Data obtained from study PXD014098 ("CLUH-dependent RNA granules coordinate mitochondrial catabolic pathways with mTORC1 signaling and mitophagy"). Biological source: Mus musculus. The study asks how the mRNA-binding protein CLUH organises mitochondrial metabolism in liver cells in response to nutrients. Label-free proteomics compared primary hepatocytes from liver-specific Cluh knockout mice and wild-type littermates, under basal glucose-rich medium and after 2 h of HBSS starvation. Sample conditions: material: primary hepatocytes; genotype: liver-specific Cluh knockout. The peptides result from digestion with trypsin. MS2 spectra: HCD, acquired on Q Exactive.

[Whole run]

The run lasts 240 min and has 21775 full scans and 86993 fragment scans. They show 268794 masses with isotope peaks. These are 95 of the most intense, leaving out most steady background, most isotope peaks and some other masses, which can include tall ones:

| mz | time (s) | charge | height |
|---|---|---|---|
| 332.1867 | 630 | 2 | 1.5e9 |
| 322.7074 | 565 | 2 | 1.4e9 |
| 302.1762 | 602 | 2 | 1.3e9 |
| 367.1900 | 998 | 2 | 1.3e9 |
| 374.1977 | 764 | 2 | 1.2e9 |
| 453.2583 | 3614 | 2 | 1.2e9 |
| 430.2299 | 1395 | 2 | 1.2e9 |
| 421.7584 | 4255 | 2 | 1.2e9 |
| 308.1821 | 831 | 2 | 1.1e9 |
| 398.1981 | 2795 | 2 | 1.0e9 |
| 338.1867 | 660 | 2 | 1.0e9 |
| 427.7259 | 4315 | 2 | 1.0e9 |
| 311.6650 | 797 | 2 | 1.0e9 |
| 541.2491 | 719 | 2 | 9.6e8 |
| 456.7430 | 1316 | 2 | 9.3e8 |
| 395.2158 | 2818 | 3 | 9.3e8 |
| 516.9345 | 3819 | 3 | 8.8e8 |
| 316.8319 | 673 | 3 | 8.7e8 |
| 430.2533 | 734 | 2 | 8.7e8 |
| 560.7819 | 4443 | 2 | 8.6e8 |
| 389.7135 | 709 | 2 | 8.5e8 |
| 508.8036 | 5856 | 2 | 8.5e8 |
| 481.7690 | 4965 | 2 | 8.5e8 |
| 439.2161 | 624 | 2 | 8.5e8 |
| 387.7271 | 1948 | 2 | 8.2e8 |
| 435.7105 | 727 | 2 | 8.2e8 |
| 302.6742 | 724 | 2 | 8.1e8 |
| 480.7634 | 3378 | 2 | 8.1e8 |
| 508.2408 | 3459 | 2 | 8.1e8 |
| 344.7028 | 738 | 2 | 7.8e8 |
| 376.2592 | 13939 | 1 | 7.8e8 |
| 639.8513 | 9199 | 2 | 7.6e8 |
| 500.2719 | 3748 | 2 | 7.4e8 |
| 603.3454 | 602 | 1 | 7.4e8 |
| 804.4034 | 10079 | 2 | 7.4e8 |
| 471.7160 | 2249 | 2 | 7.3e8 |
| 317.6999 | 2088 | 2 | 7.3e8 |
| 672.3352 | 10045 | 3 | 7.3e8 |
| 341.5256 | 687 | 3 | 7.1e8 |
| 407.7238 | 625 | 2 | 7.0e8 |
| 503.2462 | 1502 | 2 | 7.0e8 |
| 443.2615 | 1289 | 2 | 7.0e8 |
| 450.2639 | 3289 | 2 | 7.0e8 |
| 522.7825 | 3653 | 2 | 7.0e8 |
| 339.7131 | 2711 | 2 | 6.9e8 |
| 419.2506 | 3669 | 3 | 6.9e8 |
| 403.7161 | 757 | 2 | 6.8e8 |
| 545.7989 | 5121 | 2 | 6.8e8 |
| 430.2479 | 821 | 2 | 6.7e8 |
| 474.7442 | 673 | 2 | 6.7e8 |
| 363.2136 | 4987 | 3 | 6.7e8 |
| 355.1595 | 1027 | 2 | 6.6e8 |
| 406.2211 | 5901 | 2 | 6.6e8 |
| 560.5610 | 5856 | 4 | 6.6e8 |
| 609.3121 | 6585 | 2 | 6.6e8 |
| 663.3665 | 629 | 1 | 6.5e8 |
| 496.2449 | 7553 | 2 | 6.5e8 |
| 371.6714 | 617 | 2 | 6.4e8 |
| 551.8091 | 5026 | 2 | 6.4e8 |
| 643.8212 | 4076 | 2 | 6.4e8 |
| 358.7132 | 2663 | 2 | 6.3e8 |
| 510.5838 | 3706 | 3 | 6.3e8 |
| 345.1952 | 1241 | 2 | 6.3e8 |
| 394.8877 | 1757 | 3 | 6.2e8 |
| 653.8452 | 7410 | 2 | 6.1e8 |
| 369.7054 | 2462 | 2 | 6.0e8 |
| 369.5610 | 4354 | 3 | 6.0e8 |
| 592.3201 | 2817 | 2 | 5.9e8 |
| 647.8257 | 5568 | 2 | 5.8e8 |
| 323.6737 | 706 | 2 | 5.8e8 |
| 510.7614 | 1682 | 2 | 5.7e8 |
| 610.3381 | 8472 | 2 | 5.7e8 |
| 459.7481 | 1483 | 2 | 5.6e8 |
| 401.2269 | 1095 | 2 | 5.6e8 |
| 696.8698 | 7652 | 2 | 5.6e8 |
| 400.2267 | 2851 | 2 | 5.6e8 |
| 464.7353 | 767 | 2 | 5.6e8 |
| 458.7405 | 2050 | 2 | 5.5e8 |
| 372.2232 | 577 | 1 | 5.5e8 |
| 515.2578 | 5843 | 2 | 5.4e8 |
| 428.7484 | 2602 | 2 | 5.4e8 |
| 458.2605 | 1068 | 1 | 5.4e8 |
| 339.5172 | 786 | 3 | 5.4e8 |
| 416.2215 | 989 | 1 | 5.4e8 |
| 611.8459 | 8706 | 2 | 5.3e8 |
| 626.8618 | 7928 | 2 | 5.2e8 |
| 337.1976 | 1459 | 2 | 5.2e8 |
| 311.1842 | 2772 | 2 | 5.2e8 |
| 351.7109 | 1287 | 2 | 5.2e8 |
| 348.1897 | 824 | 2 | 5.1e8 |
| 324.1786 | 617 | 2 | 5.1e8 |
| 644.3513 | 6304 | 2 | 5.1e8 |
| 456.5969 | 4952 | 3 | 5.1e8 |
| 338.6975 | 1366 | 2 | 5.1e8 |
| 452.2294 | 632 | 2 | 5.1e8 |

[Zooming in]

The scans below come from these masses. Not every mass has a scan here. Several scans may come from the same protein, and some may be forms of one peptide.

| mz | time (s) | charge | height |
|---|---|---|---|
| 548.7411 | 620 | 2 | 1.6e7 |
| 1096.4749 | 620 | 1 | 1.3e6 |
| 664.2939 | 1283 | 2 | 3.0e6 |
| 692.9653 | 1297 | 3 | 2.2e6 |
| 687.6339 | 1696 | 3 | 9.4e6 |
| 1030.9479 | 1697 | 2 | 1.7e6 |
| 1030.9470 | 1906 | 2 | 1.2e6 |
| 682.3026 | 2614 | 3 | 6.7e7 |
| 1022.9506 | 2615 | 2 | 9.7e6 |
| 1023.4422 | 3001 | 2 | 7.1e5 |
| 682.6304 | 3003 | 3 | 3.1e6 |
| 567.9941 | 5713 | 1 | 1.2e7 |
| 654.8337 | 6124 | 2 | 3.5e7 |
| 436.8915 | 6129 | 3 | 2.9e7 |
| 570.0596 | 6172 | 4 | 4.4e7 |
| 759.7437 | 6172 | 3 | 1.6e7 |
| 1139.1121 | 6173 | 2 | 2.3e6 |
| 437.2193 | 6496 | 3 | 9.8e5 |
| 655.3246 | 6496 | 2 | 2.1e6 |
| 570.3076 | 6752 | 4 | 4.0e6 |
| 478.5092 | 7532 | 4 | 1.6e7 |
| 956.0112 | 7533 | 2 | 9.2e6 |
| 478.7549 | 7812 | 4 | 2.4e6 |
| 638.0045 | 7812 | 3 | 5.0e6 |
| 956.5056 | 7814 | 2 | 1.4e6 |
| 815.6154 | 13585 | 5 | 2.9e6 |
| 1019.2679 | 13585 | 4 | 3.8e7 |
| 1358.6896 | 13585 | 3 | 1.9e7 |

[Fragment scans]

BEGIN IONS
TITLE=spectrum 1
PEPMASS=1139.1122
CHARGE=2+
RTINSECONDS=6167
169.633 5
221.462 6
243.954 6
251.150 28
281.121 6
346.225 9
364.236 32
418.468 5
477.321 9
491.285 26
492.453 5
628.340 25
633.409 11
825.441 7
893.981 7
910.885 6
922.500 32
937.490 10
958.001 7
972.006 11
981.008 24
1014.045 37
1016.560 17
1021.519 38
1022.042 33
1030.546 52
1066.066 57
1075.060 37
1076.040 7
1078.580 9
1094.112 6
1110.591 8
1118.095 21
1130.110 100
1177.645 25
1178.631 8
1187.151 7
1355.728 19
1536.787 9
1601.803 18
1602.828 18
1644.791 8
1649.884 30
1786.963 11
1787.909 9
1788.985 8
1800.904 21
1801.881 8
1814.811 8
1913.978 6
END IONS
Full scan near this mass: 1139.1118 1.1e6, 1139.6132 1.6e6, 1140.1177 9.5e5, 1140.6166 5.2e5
Interpreted peaks: 251.150 b2+; 346.225 b3-H2O+; 364.236 b3+; 477.321 b4+; 491.285 y5+; 628.340 y6+; 633.409 b6+; 825.441 b16++; 893.981 b17++; 922.500 b9+; 937.490 b18++; 972.006 b19-H2O++; 981.008 b19++; 1014.045 y20++; 1021.519 b20-H2O++; 1022.042 b20-NH3++; 1030.546 b20++; 1066.066 b21++; 1078.580 b10+; 1130.110 precursor-H2O++; 1355.728 y13+; 1536.787 b15+; 1644.791 y16+; 1649.884 b16+; 1786.963 b17+; 1800.904 y18+; 1913.978 y19+
Proposed sequence: HLIIGVSSDRGLC[+57.0215]GAIHSSVAK
Est. probability: 0.99

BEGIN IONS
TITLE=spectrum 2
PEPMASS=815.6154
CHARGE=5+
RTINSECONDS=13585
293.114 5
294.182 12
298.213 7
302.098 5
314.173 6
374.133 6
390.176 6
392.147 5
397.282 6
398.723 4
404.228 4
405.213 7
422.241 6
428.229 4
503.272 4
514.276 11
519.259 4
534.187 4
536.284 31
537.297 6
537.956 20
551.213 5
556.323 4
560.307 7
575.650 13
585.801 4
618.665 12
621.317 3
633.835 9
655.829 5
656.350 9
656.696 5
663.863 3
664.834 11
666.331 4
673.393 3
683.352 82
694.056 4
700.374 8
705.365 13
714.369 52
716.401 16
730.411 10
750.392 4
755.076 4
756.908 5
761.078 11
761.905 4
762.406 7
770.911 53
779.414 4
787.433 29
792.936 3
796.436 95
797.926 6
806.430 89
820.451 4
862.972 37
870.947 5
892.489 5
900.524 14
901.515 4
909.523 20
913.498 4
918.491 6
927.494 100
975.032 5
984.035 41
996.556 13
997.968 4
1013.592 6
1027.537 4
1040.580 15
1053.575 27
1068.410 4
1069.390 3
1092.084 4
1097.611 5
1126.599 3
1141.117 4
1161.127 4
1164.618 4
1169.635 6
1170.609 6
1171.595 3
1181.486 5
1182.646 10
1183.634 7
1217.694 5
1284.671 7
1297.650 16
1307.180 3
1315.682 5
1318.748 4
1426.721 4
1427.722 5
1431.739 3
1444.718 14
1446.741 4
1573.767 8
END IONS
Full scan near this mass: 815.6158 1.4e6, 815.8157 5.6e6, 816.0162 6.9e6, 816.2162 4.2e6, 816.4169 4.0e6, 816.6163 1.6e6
Interpreted peaks: 293.114 int YE; 294.182 y2+; 298.213 int IAL; 302.098 int DEG; 314.173 int ALE; 374.133 int EFD-H2O; 390.176 int FNQ; 392.147 int EFD; 397.282 int VIAL; 398.723 y6++; 404.228 y3-H2O+; 405.213 y3-NH3+; 422.241 y3+; 428.229 b4+; 514.276 b15+++; 519.259 y4-NH3+; 536.284 y4+; 537.956 b16+++; 556.323 b5+; 575.650 b17+++; 585.801 b11++; 618.665 b18+++; 621.317 b12++; 655.829 b13-H2O++; 664.834 b13++; 666.331 y5-NH3+; 683.352 y5+; 694.056 b20+++; 705.365 b14-H2O++; 714.369 b14++; 761.078 b22+++; 761.905 b15-H2O++; 762.406 b15-NH3++; 770.911 b15++; 779.414 y6-NH3+; 796.436 y6+; 806.430 b16++; 862.972 b17++; 892.489 y7-NH3+; 909.523 y7+; 918.491 b18-H2O++; 927.494 b18++; 975.032 b19-H2O++; 984.035 b19++; 996.556 y8+; 997.968 y17++; 1040.580 b20++; 1053.575 y9+; 1097.611 b21++; 1141.117 b22++; 1164.618 y10-H2O+; 1169.635 b23++; 1297.650 y11+; 1307.180 b25-NH3++; 1315.682 b25++; 1427.722 b14+; 1444.718 y12+; 1446.741 b27++; 1573.767 y13+
Proposed sequence: DVGRKPPTFGDASVIALELLNSGYEFDEGSIIFNQFK
Est. probability: 0.99

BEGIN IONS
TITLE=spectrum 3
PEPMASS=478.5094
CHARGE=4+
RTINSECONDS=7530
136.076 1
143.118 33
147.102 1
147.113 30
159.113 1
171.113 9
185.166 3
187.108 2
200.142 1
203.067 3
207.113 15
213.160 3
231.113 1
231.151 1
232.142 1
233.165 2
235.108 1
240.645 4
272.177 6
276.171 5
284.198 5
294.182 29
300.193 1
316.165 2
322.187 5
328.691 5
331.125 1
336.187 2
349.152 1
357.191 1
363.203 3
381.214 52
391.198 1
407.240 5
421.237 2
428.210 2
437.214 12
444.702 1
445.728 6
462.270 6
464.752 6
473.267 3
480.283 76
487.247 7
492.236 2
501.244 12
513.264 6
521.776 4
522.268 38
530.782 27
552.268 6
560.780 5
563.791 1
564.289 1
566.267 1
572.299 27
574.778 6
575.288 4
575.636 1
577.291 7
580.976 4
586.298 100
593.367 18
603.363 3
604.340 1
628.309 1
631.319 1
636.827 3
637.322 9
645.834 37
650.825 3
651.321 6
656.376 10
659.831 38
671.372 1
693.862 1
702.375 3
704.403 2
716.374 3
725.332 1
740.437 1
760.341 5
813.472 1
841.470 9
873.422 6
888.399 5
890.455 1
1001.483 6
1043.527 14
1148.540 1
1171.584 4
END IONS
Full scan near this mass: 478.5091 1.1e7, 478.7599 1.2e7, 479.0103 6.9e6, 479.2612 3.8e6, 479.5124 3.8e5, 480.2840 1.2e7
Interpreted peaks: 136.076 imm(Y); 143.118 a2+; 147.113 y1+; 159.113 int VS-CO; 171.113 b2+; 185.166 int LV-CO; 187.108 int VS; 203.067 int SD; 207.113 int SF-CO; 213.160 int LV; 235.108 int SF; 240.645 y4++; 276.171 y2-H2O+; 284.198 b3+; 294.182 y2+; 300.193 int LVS; 331.125 int SDQ; 363.203 y3-H2O+; 381.214 y3+; 391.198 b10+++; 421.237 b7++; 462.270 y4-H2O+; 464.752 b8++; 480.283 y4+; 513.264 b9-H2O++; 522.268 b9++; 577.291 b10-H2O++; 580.976 y14+++; 586.298 b10++; 593.367 y5+; 603.363 b5+; 645.834 y11-H2O++; 650.825 b11-H2O++; 651.321 b11-NH3++; 659.831 b11++; 704.403 b6+; 716.374 b12++; 740.437 y6+; 813.472 a7+; 841.470 b7+; 1043.527 b9+; 1171.584 b10+
Proposed sequence: GILYRTHSDQFLVSFK
Est. probability: 0.99

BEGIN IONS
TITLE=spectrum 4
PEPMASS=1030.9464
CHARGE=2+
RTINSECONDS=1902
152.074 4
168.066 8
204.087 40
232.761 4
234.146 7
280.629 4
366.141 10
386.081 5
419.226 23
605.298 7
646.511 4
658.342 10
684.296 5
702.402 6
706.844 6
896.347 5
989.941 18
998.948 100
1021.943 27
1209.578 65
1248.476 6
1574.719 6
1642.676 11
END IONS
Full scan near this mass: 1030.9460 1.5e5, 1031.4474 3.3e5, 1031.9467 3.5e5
Interpreted peaks: 234.146 y2+; 419.226 y4+; 998.948 precursor-CH4SO++; 1021.943 precursor-H2O++; 1642.676 b15+
Proposed sequence: ESTTSEQSARM[+15.9949]TAMDNASK
Est. probability: 0.35
Other candidates: ESTTSEQSARMTAM[+15.9949]DNASK (confidence 0.20)
The fragments leave the site open.

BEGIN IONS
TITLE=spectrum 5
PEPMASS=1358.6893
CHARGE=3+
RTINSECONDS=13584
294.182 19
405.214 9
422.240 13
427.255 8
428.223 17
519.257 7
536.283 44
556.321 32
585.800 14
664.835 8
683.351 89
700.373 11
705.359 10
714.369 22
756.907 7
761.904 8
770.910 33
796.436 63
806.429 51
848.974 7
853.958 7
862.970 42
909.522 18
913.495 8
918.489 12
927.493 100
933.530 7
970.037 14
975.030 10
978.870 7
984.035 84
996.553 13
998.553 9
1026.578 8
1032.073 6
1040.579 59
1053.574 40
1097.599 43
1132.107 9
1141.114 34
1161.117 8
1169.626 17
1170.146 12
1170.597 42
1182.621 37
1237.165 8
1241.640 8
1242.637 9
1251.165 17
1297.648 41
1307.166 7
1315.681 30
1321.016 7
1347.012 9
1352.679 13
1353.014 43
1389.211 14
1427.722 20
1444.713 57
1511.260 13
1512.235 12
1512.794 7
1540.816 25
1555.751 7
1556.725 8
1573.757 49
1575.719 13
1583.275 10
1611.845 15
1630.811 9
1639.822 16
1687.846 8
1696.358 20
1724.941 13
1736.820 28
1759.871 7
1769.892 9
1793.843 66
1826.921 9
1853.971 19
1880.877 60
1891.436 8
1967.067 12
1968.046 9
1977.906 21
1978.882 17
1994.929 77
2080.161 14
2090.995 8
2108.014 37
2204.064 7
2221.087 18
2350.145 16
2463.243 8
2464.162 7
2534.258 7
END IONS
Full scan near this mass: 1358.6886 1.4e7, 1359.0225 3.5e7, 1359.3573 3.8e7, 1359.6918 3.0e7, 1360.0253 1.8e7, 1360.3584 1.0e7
The same neutral mass as scan 2, in a different charge state and at about the same time. The peaks in common include that scan's y5+, y6+, y7+, y8+, y9+, y11+, y12+ and y13+.
Interpreted peaks: 294.182 y2+; 405.214 y3-NH3+; 422.240 y3+; 427.255 int IALE; 428.223 b4+; 519.257 y4-NH3+; 536.283 y4+; 556.321 b5+; 585.800 b11++; 664.835 b13++; 683.351 y5+; 705.359 b14-H2O++; 714.369 b14++; 761.904 b15-H2O++; 770.910 b15++; 796.436 y6+; 806.429 b16++; 853.958 b17-H2O++; 862.970 b17++; 909.522 y7+; 918.489 b18-H2O++; 927.493 b18++; 975.030 b19-H2O++; 984.035 b19++; 996.553 y8+; 998.553 b9+; 1032.073 b20-NH3++; 1040.579 b20++; 1053.574 y9+; 1097.599 b21++; 1132.107 b22-H2O++; 1141.114 b22++; 1161.117 b23-NH3++; 1169.626 b23++; 1170.597 b11+; 1182.621 y10+; 1241.640 b12+; 1242.637 b24-NH3++; 1251.165 b24++; 1297.648 y11+; 1307.166 b25-NH3++; 1315.681 b25++; 1352.679 precursor-H2O+++; 1353.014 precursor-NH3+++; 1389.211 b26++; 1427.722 b14+; 1444.713 y12+; 1511.260 b28++; 1540.816 b15+; 1555.751 y13-H2O+; 1556.725 y13-NH3+; 1573.757 y13+; 1583.275 b30++; 1611.845 b16+; 1630.811 b31-H2O++; 1639.822 b31++; 1687.846 b32-NH3++; 1696.358 b32++; 1724.941 b17+; 1736.820 y14+; 1759.871 y32++; 1769.892 b33++; 1793.843 y15+; 1826.921 b34++; 1853.971 b18+; 1880.877 y16+; 1967.067 b19+; 1977.906 y17-NH3+; 1994.929 y17+; 2080.161 b20+; 2090.995 y18-NH3+; 2108.014 y18+; 2204.064 y19-NH3+; 2221.087 y19+; 2350.145 y20+; 2534.258 y22+
Proposed sequence: DVGRKPPTFGDASVIALELLNSGYEFDEGSIIFNQFK
Est. probability: 0.99

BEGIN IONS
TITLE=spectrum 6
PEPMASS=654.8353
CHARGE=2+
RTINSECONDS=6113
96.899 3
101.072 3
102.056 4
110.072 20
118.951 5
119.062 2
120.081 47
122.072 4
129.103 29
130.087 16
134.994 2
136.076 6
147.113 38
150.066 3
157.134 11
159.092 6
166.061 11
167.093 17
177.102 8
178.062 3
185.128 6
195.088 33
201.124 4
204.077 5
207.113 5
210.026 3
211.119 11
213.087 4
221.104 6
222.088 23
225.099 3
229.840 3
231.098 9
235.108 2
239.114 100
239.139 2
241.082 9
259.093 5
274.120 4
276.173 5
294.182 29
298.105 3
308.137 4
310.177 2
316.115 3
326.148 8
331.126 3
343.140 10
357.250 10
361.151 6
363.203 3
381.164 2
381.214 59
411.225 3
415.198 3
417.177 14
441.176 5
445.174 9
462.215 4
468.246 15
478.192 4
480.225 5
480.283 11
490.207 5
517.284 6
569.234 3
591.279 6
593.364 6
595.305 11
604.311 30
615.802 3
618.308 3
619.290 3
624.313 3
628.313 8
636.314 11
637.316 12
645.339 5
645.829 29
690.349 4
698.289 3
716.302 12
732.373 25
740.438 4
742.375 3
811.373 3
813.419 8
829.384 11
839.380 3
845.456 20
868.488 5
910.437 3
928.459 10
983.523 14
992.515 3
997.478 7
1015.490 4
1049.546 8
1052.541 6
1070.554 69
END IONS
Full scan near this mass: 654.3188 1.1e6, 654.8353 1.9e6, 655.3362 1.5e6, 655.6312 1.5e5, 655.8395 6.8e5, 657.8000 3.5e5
Relative to scan 3, the neutral mass is about 602.35 Da lighter. The peaks in common include scan 3's y1+, y2+, y3+, y4+, y5+ and y6+. Shifted by that mass, divided by the ion's charge: that scan's b7+ to 239.114 (b2+ here), b9+ to 441.176 (b4+ here), b10+ to 569.234 (b5+ here), b12++ to 415.198 (b7++ here).
Interpreted peaks: 101.072 imm(Q); 110.072 imm(H); 120.081 imm(F); 129.103 y1-H2O+; 130.087 y1-NH3+; 147.113 y1+; 207.113 int SF-CO; 211.119 a2+; 221.104 b2-H2O+; 225.099 int HS; 235.108 int SF; 239.114 b2+; 276.173 y2-H2O+; 294.182 y2+; 308.137 b3-H2O+; 326.148 b3+; 331.126 int SDQ; 363.203 y3-H2O+; 381.214 y3+; 415.198 b7++; 441.176 b4+; 478.192 int SDQF; 480.283 y4+; 569.234 b5+; 593.364 y5+; 595.305 y10-H2O++; 604.311 y10++; 645.829 precursor-H2O++; 698.289 b6-H2O+; 716.302 b6+; 740.438 y6+; 811.373 b7-H2O+; 829.384 b7+; 868.488 y7+; 910.437 b8-H2O+; 928.459 b8+; 983.523 y8+; 997.478 b9-H2O+; 1015.490 b9+; 1052.541 y9-H2O+; 1070.554 y9+
Proposed sequence: THSDQFLVSFK
Est. probability: 0.99
Likely co-fragmented peptide: EEGFLSQC[+57.0215]PIK, charge 2, m/z 654.32; its peaks: 259.093 b2+; 316.115 b3+; 357.250 y3+; 517.284 y4+; 645.339 y5+; 732.373 y6+; 845.456 y7+; 1049.546 y9+

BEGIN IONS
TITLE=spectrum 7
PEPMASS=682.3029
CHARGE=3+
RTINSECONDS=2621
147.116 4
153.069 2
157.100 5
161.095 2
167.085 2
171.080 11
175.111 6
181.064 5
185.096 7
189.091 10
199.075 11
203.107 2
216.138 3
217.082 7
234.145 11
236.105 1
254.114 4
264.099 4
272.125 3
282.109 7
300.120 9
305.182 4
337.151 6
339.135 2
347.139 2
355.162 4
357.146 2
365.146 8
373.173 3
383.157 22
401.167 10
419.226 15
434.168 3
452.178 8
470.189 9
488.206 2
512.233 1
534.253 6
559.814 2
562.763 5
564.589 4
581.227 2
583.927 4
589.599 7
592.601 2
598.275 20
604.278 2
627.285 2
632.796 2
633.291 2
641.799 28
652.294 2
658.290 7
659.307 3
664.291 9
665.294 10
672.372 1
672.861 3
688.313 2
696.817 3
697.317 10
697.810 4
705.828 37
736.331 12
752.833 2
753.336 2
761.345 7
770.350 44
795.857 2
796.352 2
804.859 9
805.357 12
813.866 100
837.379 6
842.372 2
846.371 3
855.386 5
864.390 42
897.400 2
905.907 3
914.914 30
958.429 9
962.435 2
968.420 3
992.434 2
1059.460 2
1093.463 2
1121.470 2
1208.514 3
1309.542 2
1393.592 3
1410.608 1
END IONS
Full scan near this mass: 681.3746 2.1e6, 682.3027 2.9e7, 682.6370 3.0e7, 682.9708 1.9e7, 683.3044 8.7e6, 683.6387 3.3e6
Interpreted peaks: 217.082 b2+; 234.145 y2+; 300.120 b3-H2O+; 305.182 y3+; 401.167 b4-H2O+; 419.226 y4+; 534.253 y5+; 562.763 y10++; 632.796 y12-H2O++; 633.291 y12-NH3++; 641.799 y12++; 665.294 y6+; 696.817 y13-H2O++; 697.317 y13-NH3++; 705.828 y13++; 736.331 y7+; 761.345 y14-H2O++; 770.350 y14++; 804.859 y15-H2O++; 805.357 y15-NH3++; 813.866 y15++; 837.379 y8+; 855.386 y16-H2O++; 864.390 y16++; 905.907 y17-H2O++; 914.914 y17++; 958.429 y18++; 968.420 y9+; 1208.514 b11+
Proposed sequence: ESTTSEQSARMTAMDNASK
Est. probability: 0.99

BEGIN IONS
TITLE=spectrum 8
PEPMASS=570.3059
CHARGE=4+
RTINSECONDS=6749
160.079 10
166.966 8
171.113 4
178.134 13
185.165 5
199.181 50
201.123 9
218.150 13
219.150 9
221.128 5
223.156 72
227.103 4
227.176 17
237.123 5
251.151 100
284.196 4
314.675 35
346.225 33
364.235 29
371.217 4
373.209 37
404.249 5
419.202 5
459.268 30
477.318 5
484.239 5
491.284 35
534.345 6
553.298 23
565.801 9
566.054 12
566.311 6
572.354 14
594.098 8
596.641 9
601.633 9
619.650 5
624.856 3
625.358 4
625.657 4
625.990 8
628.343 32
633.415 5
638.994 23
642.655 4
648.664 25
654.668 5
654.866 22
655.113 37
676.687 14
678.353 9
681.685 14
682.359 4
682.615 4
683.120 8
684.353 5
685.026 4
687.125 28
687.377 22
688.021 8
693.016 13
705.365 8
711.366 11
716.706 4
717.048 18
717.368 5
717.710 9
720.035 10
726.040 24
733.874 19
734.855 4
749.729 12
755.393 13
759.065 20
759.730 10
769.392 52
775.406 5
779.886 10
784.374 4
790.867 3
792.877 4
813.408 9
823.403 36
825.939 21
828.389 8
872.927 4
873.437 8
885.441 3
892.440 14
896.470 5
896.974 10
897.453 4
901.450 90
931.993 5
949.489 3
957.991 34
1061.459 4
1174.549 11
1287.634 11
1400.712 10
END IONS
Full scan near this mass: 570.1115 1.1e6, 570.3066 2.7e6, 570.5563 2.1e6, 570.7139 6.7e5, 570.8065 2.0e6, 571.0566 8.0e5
Interpreted peaks: no assignments
Proposed sequence: not identified

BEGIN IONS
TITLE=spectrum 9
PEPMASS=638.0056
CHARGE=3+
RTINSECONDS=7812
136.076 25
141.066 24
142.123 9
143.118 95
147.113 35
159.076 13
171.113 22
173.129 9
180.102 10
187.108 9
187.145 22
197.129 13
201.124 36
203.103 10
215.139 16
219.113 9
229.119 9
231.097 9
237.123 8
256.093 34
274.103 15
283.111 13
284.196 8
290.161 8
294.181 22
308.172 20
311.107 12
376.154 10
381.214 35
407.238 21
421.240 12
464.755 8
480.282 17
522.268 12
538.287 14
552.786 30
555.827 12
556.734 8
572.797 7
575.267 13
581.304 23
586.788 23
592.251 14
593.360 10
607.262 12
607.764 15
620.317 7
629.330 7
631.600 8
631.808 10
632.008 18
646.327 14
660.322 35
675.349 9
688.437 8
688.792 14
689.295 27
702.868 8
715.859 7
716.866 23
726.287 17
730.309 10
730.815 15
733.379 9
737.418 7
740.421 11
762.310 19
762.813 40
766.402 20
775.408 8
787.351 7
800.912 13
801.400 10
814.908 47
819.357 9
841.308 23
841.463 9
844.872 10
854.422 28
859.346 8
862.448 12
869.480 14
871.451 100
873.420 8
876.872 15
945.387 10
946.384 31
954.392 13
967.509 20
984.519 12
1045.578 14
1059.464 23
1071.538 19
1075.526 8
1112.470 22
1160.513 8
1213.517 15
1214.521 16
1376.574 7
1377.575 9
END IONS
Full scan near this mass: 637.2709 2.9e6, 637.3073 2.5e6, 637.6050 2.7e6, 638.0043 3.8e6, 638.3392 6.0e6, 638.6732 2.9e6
Compared with scan 3, this peptide measures about 0.99 Da heavier. Recurring here: that scan's b7++, b8++, b9++, y1+, y2+, y3+, y4+ and y5+. Shifted by that mass, divided by the ion's charge: that scan's b10++ to 586.788, b11++ to 660.322, b12++ to 716.866, y14+++ to 581.304.
Interpreted peaks: 136.076 imm(Y); 143.118 a2+; 147.113 y1+; 171.113 b2+; 187.108 int VS; 284.196 b3+; 294.181 y2+; 381.214 y3+; 421.240 b7++; 464.755 b8++; 480.282 y4+; 522.268 b9++; 581.304 y14+++; 586.788 b10++; 593.360 y5+; 632.008 precursor-H2O+++; 646.327 y11-H2O++; 660.322 b11++; 716.866 b12++; 733.379 y12++; 766.402 b13++; 800.912 b14-H2O++; 801.400 b14-NH3++; 814.908 y13++; 841.463 b7+; 862.448 y14-H2O++; 869.480 y7+; 871.451 y14++; 1071.538 y9+
Proposed sequence: GILYRTHSDQ[+0.9840]FLVSFK
Est. probability: 0.99

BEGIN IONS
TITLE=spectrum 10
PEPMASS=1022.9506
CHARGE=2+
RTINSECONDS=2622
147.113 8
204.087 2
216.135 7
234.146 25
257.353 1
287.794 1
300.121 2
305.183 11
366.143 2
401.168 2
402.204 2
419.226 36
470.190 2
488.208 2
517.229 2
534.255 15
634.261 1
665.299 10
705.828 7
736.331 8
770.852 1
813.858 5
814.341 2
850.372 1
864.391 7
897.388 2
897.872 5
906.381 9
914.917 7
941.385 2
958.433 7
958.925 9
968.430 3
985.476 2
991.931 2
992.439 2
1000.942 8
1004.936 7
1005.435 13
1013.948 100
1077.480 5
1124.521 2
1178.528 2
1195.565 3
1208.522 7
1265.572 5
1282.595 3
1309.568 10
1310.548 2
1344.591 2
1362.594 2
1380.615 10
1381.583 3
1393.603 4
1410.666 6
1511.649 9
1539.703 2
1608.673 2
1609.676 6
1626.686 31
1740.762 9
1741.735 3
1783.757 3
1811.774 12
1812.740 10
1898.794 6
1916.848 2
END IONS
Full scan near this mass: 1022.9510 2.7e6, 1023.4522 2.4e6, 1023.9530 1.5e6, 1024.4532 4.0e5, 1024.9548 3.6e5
The same neutral mass as scan 7, in a different charge state and at about the same time. The peaks in common include that scan's y6+, y7+, y9+, y13++, y15++, y16++, y17++ and y18++.
Interpreted peaks: 147.113 y1+; 216.135 y2-H2O+; 234.146 y2+; 300.121 b3-H2O+; 305.183 y3+; 401.168 b4-H2O+; 402.204 y4-NH3+; 419.226 y4+; 488.208 b5-H2O+; 517.229 y5-NH3+; 534.255 y5+; 665.299 y6+; 705.828 y13++; 736.331 y7+; 813.858 y15++; 864.391 y16++; 897.388 b17-H2O++; 897.872 b17-NH3++; 906.381 b17++; 914.917 y17++; 941.385 b18-NH3++; 958.433 y18++; 968.430 y9+; 1013.948 precursor-H2O++; 1077.480 b10+; 1124.521 y10+; 1178.528 y11-NH3+; 1195.565 y11+; 1208.522 b11+; 1265.572 y12-NH3+; 1282.595 y12+; 1309.568 b12+; 1362.594 b13-H2O+; 1380.615 b13+; 1410.666 y13+; 1511.649 b14+; 1539.703 y14+; 1608.673 b15-H2O+; 1609.676 b15-NH3+; 1626.686 b15+; 1783.757 a17+; 1811.774 b17+; 1898.794 b18+
Proposed sequence: ESTTSEQSARMTAMDNASK
Est. probability: 0.99

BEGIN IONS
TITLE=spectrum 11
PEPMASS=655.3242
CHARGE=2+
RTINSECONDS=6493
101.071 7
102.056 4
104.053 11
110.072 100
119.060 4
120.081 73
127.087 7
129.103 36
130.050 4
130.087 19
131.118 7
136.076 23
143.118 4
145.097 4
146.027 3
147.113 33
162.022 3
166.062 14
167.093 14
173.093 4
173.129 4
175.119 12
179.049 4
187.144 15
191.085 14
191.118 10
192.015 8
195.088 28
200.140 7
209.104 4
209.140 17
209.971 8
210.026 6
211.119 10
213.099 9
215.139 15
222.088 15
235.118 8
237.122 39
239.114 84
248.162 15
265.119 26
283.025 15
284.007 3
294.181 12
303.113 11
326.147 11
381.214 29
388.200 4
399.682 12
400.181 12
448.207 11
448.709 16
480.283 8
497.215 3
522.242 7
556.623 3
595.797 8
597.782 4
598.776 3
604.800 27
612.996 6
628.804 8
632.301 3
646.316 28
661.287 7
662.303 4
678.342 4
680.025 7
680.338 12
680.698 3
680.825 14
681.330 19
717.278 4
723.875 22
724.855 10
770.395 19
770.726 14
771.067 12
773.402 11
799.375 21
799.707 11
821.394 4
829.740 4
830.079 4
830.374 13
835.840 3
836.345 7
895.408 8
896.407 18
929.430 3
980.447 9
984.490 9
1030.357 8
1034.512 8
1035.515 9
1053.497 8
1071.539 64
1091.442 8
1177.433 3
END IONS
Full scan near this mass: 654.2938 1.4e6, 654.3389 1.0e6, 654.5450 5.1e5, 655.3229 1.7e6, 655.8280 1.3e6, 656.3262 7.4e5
Relative to scan 6, this peptide measures about 0.98 Da heavier. The peaks in common include scan 6's b2+, b3+, y1+, y2+, y3+ and y4+. Shifted by that mass: that scan's b6+ to 717.278, b7+ to 830.374, b8+ to 929.430, y8+ to 984.490, y9+ to 1071.539.
Interpreted peaks: 110.072 imm(H); 120.081 imm(F); 129.103 y1-H2O+; 130.087 y1-NH3+; 147.113 y1+; 211.119 a2+; 239.114 b2+; 294.181 y2+; 326.147 b3+; 381.214 y3+; 480.283 y4+; 595.797 y10-H2O++; 604.800 y10++; 646.316 precursor-H2O++; 717.278 b6+; 830.374 b7+; 929.430 b8+; 984.490 y8+; 1071.539 y9+
Proposed sequence: THSDQ[+0.9840]FLVSFK
Est. probability: 0.95

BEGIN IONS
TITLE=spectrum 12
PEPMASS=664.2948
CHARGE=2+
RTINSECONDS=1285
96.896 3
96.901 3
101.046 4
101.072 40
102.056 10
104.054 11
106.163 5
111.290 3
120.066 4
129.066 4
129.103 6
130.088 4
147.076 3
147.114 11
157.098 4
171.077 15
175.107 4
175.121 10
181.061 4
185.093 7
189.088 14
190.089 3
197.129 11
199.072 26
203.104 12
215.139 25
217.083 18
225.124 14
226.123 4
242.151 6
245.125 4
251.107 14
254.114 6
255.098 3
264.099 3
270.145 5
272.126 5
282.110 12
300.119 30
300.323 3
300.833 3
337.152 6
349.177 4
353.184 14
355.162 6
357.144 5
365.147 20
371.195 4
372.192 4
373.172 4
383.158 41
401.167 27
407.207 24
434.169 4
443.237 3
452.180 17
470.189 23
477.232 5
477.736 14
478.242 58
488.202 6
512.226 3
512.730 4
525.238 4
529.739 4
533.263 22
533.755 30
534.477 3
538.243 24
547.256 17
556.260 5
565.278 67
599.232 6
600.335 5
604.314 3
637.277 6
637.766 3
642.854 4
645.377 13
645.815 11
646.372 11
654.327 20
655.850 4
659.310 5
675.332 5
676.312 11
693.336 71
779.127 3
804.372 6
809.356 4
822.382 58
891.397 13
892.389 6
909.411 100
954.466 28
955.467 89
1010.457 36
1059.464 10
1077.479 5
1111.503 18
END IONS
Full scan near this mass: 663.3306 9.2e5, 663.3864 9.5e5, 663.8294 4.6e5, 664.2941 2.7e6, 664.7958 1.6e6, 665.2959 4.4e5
Against scan 10, the neutral mass is about 717.31 Da lighter. Shared peaks include that scan's b10+. Moved by the same mass, divided by the ion's charge: that scan's y10+ to 407.207 (y3+ here), y11+ to 478.242 (y4+ here), y12+ to 565.278 (y5+ here), y14+ to 822.382 (y7+ here), y17++ to 556.260 (y10++ here).
Interpreted peaks: 101.072 imm(Q); 102.056 a1+; 104.054 imm(M); 120.066 y1+; 175.107 int TT-CO; 185.093 int TT-H2O; 189.088 a2+; 190.089 a2+ 13C; 199.072 b2-H2O+; 203.104 int TT; 217.083 b2+; 251.107 y2+; 300.119 b3-H2O+; 401.167 b4-H2O+; 407.207 y3+; 443.237 int QSAR; 478.242 y4+; 488.202 b5-H2O+; 547.256 y5-H2O+; 556.260 y10++; 565.278 y5+; 675.332 y6-H2O+; 676.312 y6-NH3+; 693.336 y6+; 804.372 y7-H2O+; 822.382 y7+; 891.397 y8-H2O+; 892.389 y8-NH3+; 909.411 y8+; 1010.457 y9+; 1059.464 b10-H2O+; 1077.479 b10+; 1111.503 y10+
Proposed sequence: ESTTSEQSARMT
Est. probability: 0.99

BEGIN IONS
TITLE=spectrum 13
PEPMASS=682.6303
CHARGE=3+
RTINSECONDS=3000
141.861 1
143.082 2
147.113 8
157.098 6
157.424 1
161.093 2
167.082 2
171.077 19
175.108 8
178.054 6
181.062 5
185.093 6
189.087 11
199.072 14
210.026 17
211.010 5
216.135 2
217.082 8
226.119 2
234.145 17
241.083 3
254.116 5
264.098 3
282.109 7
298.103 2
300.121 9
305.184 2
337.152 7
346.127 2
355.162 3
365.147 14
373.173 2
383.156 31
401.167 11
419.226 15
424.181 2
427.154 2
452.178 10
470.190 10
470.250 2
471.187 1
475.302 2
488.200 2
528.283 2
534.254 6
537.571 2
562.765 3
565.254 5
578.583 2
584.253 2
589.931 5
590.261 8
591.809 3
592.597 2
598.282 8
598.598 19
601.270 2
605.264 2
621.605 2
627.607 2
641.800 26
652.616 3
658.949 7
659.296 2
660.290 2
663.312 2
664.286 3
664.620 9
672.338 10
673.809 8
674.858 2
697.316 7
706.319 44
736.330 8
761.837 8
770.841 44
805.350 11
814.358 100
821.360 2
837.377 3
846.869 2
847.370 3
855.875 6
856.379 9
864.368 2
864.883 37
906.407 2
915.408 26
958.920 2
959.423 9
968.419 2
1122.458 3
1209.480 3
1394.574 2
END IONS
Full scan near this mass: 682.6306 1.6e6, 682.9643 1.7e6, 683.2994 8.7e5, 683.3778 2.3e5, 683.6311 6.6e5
Compared with scan 7, this peptide measures about 0.98 Da heavier. Recurring here: scan 7's y3+, y4+, y5+, y7+, y8+, y9+, y10++ and y12++. Moved by the same mass, divided by the ion's charge: that scan's y13++ to 706.319, y14++ to 770.841, y15++ to 814.358, y16++ to 864.883, y17++ to 915.408.
Interpreted peaks: 147.113 y1+; 189.087 a2+; 199.072 b2-H2O+; 216.135 y2-H2O+; 217.082 b2+; 234.145 y2+; 300.121 b3-H2O+; 305.184 y3+; 346.127 int SEQ[+0.9840]; 401.167 b4-H2O+; 419.226 y4+; 488.200 b5-H2O+; 534.254 y5+; 562.765 y10++; 598.282 y11++; 605.264 b11++; 641.800 y12++; 697.316 y13-H2O++; 706.319 y13++; 736.330 y7+; 761.837 y14-H2O++; 770.841 y14++; 805.350 y15-H2O++; 814.358 y15++; 837.377 y8+; 855.875 y16-H2O++; 856.379 y16-H2O++ 13C; 864.883 y16++; 906.407 y17-H2O++; 915.408 y17++; 958.920 y18++; 968.419 y9+
Proposed sequence: ESTTSEQ[+0.9840]SARMTAMDNASK
Est. probability: 0.99

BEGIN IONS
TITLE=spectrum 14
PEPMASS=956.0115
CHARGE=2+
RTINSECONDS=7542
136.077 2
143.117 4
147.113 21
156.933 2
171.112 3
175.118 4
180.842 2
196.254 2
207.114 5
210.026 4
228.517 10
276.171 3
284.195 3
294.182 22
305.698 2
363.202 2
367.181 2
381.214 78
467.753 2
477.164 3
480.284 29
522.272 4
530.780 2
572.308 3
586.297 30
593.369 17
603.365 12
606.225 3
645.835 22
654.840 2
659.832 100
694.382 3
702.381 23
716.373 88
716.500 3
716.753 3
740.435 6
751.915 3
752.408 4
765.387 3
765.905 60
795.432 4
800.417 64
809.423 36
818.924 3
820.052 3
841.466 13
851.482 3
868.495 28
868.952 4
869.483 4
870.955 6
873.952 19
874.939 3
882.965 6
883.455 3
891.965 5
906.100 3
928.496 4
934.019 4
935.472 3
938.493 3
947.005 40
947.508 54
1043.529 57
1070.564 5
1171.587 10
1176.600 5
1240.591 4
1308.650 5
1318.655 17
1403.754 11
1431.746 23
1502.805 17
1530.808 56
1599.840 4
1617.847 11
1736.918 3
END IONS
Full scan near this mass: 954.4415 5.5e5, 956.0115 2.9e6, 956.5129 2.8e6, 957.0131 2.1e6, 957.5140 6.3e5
The same neutral mass as scan 3, at another charge and at about the same time. Shared peaks include that scan's b11++, b12++, y1+, y2+, y3+, y4+, y5+ and y6+.
Interpreted peaks: 136.077 imm(Y); 143.117 a2+; 147.113 y1+; 171.112 b2+; 276.171 y2-H2O+; 284.195 b3+; 294.182 y2+; 363.202 y3-H2O+; 381.214 y3+; 480.284 y4+; 522.272 b9++; 586.297 b10++; 593.369 y5+; 603.365 b5+; 645.835 y11-H2O++; 654.840 y11++; 659.832 b11++; 716.373 b12++; 740.435 y6+; 765.905 b13++; 800.417 b14-H2O++; 809.423 b14++; 841.466 b7+; 851.482 y7-NH3+; 868.495 y7+; 870.955 y14++; 873.952 b15-H2O++; 882.965 b15++; 928.496 b8+; 947.005 precursor-H2O++; 947.508 precursor-NH3++; 1043.529 b9+; 1070.564 y9+; 1171.587 b10+; 1308.650 y11+; 1318.655 b11+; 1403.754 a12+; 1431.746 b12+; 1502.805 a13+; 1530.808 b13+; 1599.840 b14-H2O+; 1617.847 b14+
Proposed sequence: GILYRTHSDQFLVSFK
Est. probability: 0.99

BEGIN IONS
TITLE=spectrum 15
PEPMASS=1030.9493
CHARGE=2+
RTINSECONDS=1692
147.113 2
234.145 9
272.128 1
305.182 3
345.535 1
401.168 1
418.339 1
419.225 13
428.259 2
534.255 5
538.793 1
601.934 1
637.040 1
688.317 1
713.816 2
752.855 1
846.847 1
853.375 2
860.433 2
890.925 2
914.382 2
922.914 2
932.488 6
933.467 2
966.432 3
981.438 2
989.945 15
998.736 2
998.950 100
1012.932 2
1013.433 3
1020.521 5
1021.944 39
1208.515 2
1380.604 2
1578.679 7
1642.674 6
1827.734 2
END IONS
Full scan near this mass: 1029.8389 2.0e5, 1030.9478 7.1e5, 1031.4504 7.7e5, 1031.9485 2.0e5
Compared with scan 7, this peptide measures about 16.00 Da heavier. Shared peaks include scan 7's b11+, y2+, y3+, y4+ and y5+. Shifted by that mass, divided by the ion's charge: scan 7's y8+ to 853.375, y13++ to 713.816, y17++ to 922.914, y18++ to 966.432.
Interpreted peaks: 147.113 y1+; 234.145 y2+; 305.182 y3+; 401.168 b4-H2O+; 419.225 y4+; 534.255 y5+; 713.816 y13++; 853.375 y8+; 914.382 b17++; 922.914 y17++; 966.432 y18++; 998.950 precursor-CH4SO++; 1021.944 precursor-H2O++; 1208.515 b11+; 1380.604 b13+; 1578.679 b15-CH4SO+; 1642.674 b15+; 1827.734 b17+
Proposed sequence: ESTTSEQSARMTAM[+15.9949]DNASK
Est. probability: 0.98

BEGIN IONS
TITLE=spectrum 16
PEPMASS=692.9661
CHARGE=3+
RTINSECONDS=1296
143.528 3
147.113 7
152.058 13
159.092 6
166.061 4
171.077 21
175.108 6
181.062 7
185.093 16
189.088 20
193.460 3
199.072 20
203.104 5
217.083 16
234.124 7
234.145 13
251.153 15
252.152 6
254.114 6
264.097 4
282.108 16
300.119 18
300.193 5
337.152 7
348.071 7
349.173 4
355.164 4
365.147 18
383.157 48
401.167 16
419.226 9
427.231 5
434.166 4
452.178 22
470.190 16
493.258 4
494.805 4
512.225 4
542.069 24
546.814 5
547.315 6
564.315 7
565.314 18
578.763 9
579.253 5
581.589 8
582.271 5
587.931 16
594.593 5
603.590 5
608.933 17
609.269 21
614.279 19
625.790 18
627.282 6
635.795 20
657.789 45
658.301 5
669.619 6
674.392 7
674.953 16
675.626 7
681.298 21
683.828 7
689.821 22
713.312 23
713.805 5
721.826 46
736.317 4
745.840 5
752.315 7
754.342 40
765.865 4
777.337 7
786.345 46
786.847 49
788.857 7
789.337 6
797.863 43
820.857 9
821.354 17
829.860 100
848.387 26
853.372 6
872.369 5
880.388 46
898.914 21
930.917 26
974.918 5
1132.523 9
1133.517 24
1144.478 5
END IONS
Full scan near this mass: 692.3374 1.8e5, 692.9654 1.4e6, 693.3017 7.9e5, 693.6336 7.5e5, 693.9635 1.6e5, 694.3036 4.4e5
Against scan 15, the neutral mass is about 15.99 Da heavier. Recurring here: scan 15's y1+, y2+, y4+ and y8+. Moved by the same mass, divided by the ion's charge: that scan's y13++ to 721.826, y17++ to 930.917.
Interpreted peaks: 147.113 y1+; 175.108 int TT-CO; 185.093 int TT-H2O; 189.088 a2+; 199.072 b2-H2O+; 203.104 int TT; 217.083 b2+; 234.145 y2+; 300.119 b3-H2O+; 401.167 b4-H2O+; 419.226 y4+; 578.763 y10++; 614.279 y11++; 657.789 y12++; 681.298 y6+; 689.821 y13-CH4SO++; 713.312 y13-NH3++; 721.826 y13++; 752.315 y7+; 754.342 y14-CH4SO++; 777.337 y14-H2O++; 786.345 y14++; 786.847 y14++ 13C; 797.863 y15-CH4SO++; 820.857 y15-H2O++; 821.354 y15-NH3++; 829.860 y15++; 848.387 y16-CH4SO++; 853.372 y8+; 880.388 y16++; 898.914 y17-CH4SO++; 930.917 y17++
Proposed sequence: ESTTSEQSARM[+15.9949]TAM[+15.9949]DNASK
Est. probability: 0.99

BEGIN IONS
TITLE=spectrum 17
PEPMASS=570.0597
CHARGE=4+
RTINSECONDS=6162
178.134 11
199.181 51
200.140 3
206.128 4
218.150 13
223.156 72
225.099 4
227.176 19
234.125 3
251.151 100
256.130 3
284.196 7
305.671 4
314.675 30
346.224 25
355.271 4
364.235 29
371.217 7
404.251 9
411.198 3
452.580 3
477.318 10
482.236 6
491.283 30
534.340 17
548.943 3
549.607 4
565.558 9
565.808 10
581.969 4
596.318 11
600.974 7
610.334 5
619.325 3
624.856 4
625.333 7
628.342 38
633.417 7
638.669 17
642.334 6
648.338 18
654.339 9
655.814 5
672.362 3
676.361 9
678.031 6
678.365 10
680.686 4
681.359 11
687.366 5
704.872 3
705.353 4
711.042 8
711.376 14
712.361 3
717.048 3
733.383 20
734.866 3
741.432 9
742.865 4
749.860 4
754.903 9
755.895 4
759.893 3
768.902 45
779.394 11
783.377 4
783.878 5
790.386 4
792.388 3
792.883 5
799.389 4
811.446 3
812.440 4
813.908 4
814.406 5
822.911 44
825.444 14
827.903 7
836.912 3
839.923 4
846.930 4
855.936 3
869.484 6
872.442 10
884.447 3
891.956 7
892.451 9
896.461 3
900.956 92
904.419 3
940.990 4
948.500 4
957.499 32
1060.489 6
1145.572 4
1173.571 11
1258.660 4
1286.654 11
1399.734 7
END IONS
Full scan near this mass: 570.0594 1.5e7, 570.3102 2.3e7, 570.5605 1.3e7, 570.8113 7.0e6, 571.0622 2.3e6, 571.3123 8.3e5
The same neutral mass as scan 1, in a different charge state and at about the same time. Recurring here: scan 1's b2+, b3+, b4+, b16++, y5+ and y6+.
Interpreted peaks: 199.181 int LI-CO; 200.140 y2-H2O+; 218.150 y2+; 223.156 a2+; 225.099 int HS; 227.176 int LI; 251.151 b2+; 284.196 int IIG; 305.671 y6-H2O++; 314.675 y6++; 346.224 b3-H2O+; 364.235 b3+; 371.217 y7++; 404.251 y4+; 411.198 int HSSV; 452.580 y13+++; 477.318 b4+; 491.283 y5+; 534.340 b5+; 548.943 y16+++; 565.558 precursor-H2O++++; 565.808 precursor-NH3++++; 581.969 y17+++; 596.318 b17+++; 600.974 y18+++; 610.334 y6-H2O+; 624.856 b12++; 625.333 b18+++; 628.342 y6+; 638.669 y19+++; 654.339 b19+++; 676.361 y20+++; 678.365 y13++; 687.366 b20+++; 704.872 b13++; 711.042 b21+++; 711.376 b21+++ 13C; 733.383 b14++; 741.432 y7+; 759.893 b15-H2O++; 768.902 b15++; 779.394 y15++; 813.908 y16-H2O++; 814.406 y16-H2O++ 13C; 822.911 y16++; 825.444 b16++; 869.484 y9+; 872.442 y17++; 891.956 y18-H2O++; 892.451 y18-H2O++ 13C; 900.956 y18++; 948.500 y19-H2O++; 957.499 y19++
Proposed sequence: HLIIGVSSDRGLC[+57.0215]GAIHSSVAK
Est. probability: 0.99

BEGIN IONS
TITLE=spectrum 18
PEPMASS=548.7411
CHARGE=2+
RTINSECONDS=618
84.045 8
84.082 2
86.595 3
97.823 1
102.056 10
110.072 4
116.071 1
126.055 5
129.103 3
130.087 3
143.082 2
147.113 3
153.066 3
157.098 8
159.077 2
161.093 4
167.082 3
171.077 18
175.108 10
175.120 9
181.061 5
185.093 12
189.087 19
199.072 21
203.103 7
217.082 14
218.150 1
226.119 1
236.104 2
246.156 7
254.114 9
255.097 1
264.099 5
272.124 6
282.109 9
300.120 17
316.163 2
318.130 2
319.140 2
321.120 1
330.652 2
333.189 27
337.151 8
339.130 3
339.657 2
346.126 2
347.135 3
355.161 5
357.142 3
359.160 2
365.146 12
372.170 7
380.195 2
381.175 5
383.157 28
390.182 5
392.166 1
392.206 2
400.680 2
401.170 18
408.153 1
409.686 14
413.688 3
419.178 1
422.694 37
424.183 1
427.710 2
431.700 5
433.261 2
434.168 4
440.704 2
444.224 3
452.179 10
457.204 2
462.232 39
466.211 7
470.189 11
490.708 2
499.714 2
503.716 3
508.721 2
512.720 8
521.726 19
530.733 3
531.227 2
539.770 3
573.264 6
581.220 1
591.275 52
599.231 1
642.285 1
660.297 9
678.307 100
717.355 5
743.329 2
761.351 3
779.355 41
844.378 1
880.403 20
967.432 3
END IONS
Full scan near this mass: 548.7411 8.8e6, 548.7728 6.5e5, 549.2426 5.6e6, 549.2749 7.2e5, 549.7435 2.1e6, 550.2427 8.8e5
Against scan 13, the neutral mass is about 949.40 Da lighter. Shared peaks include that scan's b2+. Moved by the same mass, divided by the ion's charge: scan 13's y15++ to 339.657 (y6++ here), y16++ to 390.182 (y7++ here), y17++ to 440.704 (y8++ here).
Interpreted peaks: 84.045 imm(E-H2O); 102.056 a1+; 159.077 int SA; 175.108 int TT-CO; 175.120 y1+; 185.093 int TT-H2O; 189.087 a2+; 199.072 b2-H2O+; 203.103 int TT; 217.082 b2+; 246.156 y2+; 300.120 b3-H2O+; 316.163 y3-NH3+; 318.130 b3+; 330.652 y6-H2O++; 333.189 y3+; 339.657 y6++; 346.126 int SEQ[+0.9840]; 381.175 y7-H2O++; 390.182 y7++; 401.170 b4-H2O+; 419.178 b4+; 431.700 y8-H2O++; 440.704 y8++; 444.224 y4-H2O+; 462.232 y4+; 573.264 y5-H2O+; 591.275 y5+; 660.297 y6-H2O+; 678.307 y6+; 761.351 y7-H2O+; 779.355 y7+; 880.403 y8+; 967.432 y9+
Proposed sequence: ESTTSEQ[+0.9840]SAR
Est. probability: 0.99

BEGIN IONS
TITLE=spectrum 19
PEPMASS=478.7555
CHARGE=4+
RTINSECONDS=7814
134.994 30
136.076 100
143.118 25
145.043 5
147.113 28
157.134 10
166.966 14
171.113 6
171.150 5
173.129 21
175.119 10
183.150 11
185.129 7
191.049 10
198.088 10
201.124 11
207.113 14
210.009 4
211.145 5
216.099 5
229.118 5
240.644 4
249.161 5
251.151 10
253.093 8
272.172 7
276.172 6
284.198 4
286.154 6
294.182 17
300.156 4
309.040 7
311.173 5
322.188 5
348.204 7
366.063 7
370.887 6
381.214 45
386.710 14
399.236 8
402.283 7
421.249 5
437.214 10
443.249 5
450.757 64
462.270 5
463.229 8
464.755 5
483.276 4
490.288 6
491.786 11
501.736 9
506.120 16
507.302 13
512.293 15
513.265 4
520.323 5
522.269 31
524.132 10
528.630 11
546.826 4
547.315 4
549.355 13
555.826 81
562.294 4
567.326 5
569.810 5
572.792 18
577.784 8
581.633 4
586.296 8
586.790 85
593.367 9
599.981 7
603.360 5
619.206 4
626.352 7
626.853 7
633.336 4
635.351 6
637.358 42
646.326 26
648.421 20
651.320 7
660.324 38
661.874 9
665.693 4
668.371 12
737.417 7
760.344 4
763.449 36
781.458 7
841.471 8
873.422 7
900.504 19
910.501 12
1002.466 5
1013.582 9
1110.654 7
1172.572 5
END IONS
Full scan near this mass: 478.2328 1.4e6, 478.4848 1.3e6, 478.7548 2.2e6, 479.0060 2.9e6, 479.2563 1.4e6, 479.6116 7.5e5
Same neutral mass as scan 9, at another charge and at about the same time. Recurring here: that scan's b8++, b9++, b10++, b11++, y1+, y2+, y3+ and y5+.
Interpreted peaks: 136.076 imm(Y); 143.118 a2+; 147.113 y1+; 171.113 b2+; 240.644 y4++; 276.172 y2-H2O+; 284.198 b3+; 294.182 y2+; 381.214 y3+; 462.270 y4-H2O+; 464.755 b8++; 513.265 b9-H2O++; 522.269 b9++; 577.784 b10-H2O++; 586.790 b10++; 593.367 y5+; 603.360 b5+; 646.326 y11-H2O++; 651.320 b11-H2O++; 660.324 b11++; 841.471 b7+; 1172.572 b10+
Proposed sequence: GILYRTHSDQ[+0.9840]FLVSFK
Est. probability: 0.99

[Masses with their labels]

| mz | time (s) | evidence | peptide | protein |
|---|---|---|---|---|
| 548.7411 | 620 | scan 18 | ESTTSEQ[+0.9840]SAR | Atp5f1c |
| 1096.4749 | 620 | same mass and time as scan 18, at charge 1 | ESTTSEQ[+0.9840]SAR | Atp5f1c |
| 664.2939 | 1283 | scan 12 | ESTTSEQSARMT | Atp5f1c |
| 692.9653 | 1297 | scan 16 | ESTTSEQSARM[+15.9949]TAM[+15.9949]DNASK | Atp5f1c |
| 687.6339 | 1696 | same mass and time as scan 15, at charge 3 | ESTTSEQSARMTAM[+15.9949]DNASK | Atp5f1c |
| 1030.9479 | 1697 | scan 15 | ESTTSEQSARMTAM[+15.9949]DNASK | Atp5f1c |
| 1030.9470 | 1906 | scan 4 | ESTTSEQSARM[+15.9949]TAMDNASK (only a guess) | Atp5f1c, if the peptide is right |
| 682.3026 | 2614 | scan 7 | ESTTSEQSARMTAMDNASK | Atp5f1c |
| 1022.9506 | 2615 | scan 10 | ESTTSEQSARMTAMDNASK | Atp5f1c |
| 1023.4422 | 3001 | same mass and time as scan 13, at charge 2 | ESTTSEQ[+0.9840]SARMTAMDNASK | Atp5f1c |
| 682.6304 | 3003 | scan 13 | ESTTSEQ[+0.9840]SARMTAMDNASK | Atp5f1c |
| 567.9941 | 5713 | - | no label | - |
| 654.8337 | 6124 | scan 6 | THSDQFLVSFK | Atp5f1c |
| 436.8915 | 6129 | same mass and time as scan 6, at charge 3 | THSDQFLVSFK | Atp5f1c |
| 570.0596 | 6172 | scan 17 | HLIIGVSSDRGLC[+57.0215]GAIHSSVAK | Atp5f1c |
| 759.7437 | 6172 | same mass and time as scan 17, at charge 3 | HLIIGVSSDRGLC[+57.0215]GAIHSSVAK | Atp5f1c |
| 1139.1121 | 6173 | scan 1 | HLIIGVSSDRGLC[+57.0215]GAIHSSVAK | Atp5f1c |
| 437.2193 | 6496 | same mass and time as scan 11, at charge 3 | THSDQ[+0.9840]FLVSFK | Atp5f1c |
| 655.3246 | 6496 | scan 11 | THSDQ[+0.9840]FLVSFK | Atp5f1c |
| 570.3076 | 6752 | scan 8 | no label | - |
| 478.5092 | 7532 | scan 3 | GILYRTHSDQFLVSFK | Atp5f1c |
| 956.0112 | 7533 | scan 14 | GILYRTHSDQFLVSFK | Atp5f1c |
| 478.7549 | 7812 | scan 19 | GILYRTHSDQ[+0.9840]FLVSFK | Atp5f1c |
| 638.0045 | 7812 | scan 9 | GILYRTHSDQ[+0.9840]FLVSFK | Atp5f1c |
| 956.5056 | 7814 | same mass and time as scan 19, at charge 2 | GILYRTHSDQ[+0.9840]FLVSFK | Atp5f1c |
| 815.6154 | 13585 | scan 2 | DVGRKPPTFGDASVIALELLNSGYEFDEGSIIFNQFK | Atp5f1c |
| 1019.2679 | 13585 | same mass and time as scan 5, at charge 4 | DVGRKPPTFGDASVIALELLNSGYEFDEGSIIFNQFK | Atp5f1c |
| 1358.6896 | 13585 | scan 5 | DVGRKPPTFGDASVIALELLNSGYEFDEGSIIFNQFK | Atp5f1c |

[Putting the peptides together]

- Scans 1, 2, 3, 5, 6, 7, 9, 10, 11, 12, 13, 14, 15, 16, 17, 18 and 19: 7 peptides of ATP synthase F(1) complex subunit gamma, mitochondrial (Atp5f1c, Q91VR2). These scans cover residues 91-112, 139-191 and 244-262 of its 298 residues. Scan 4 may belong here too.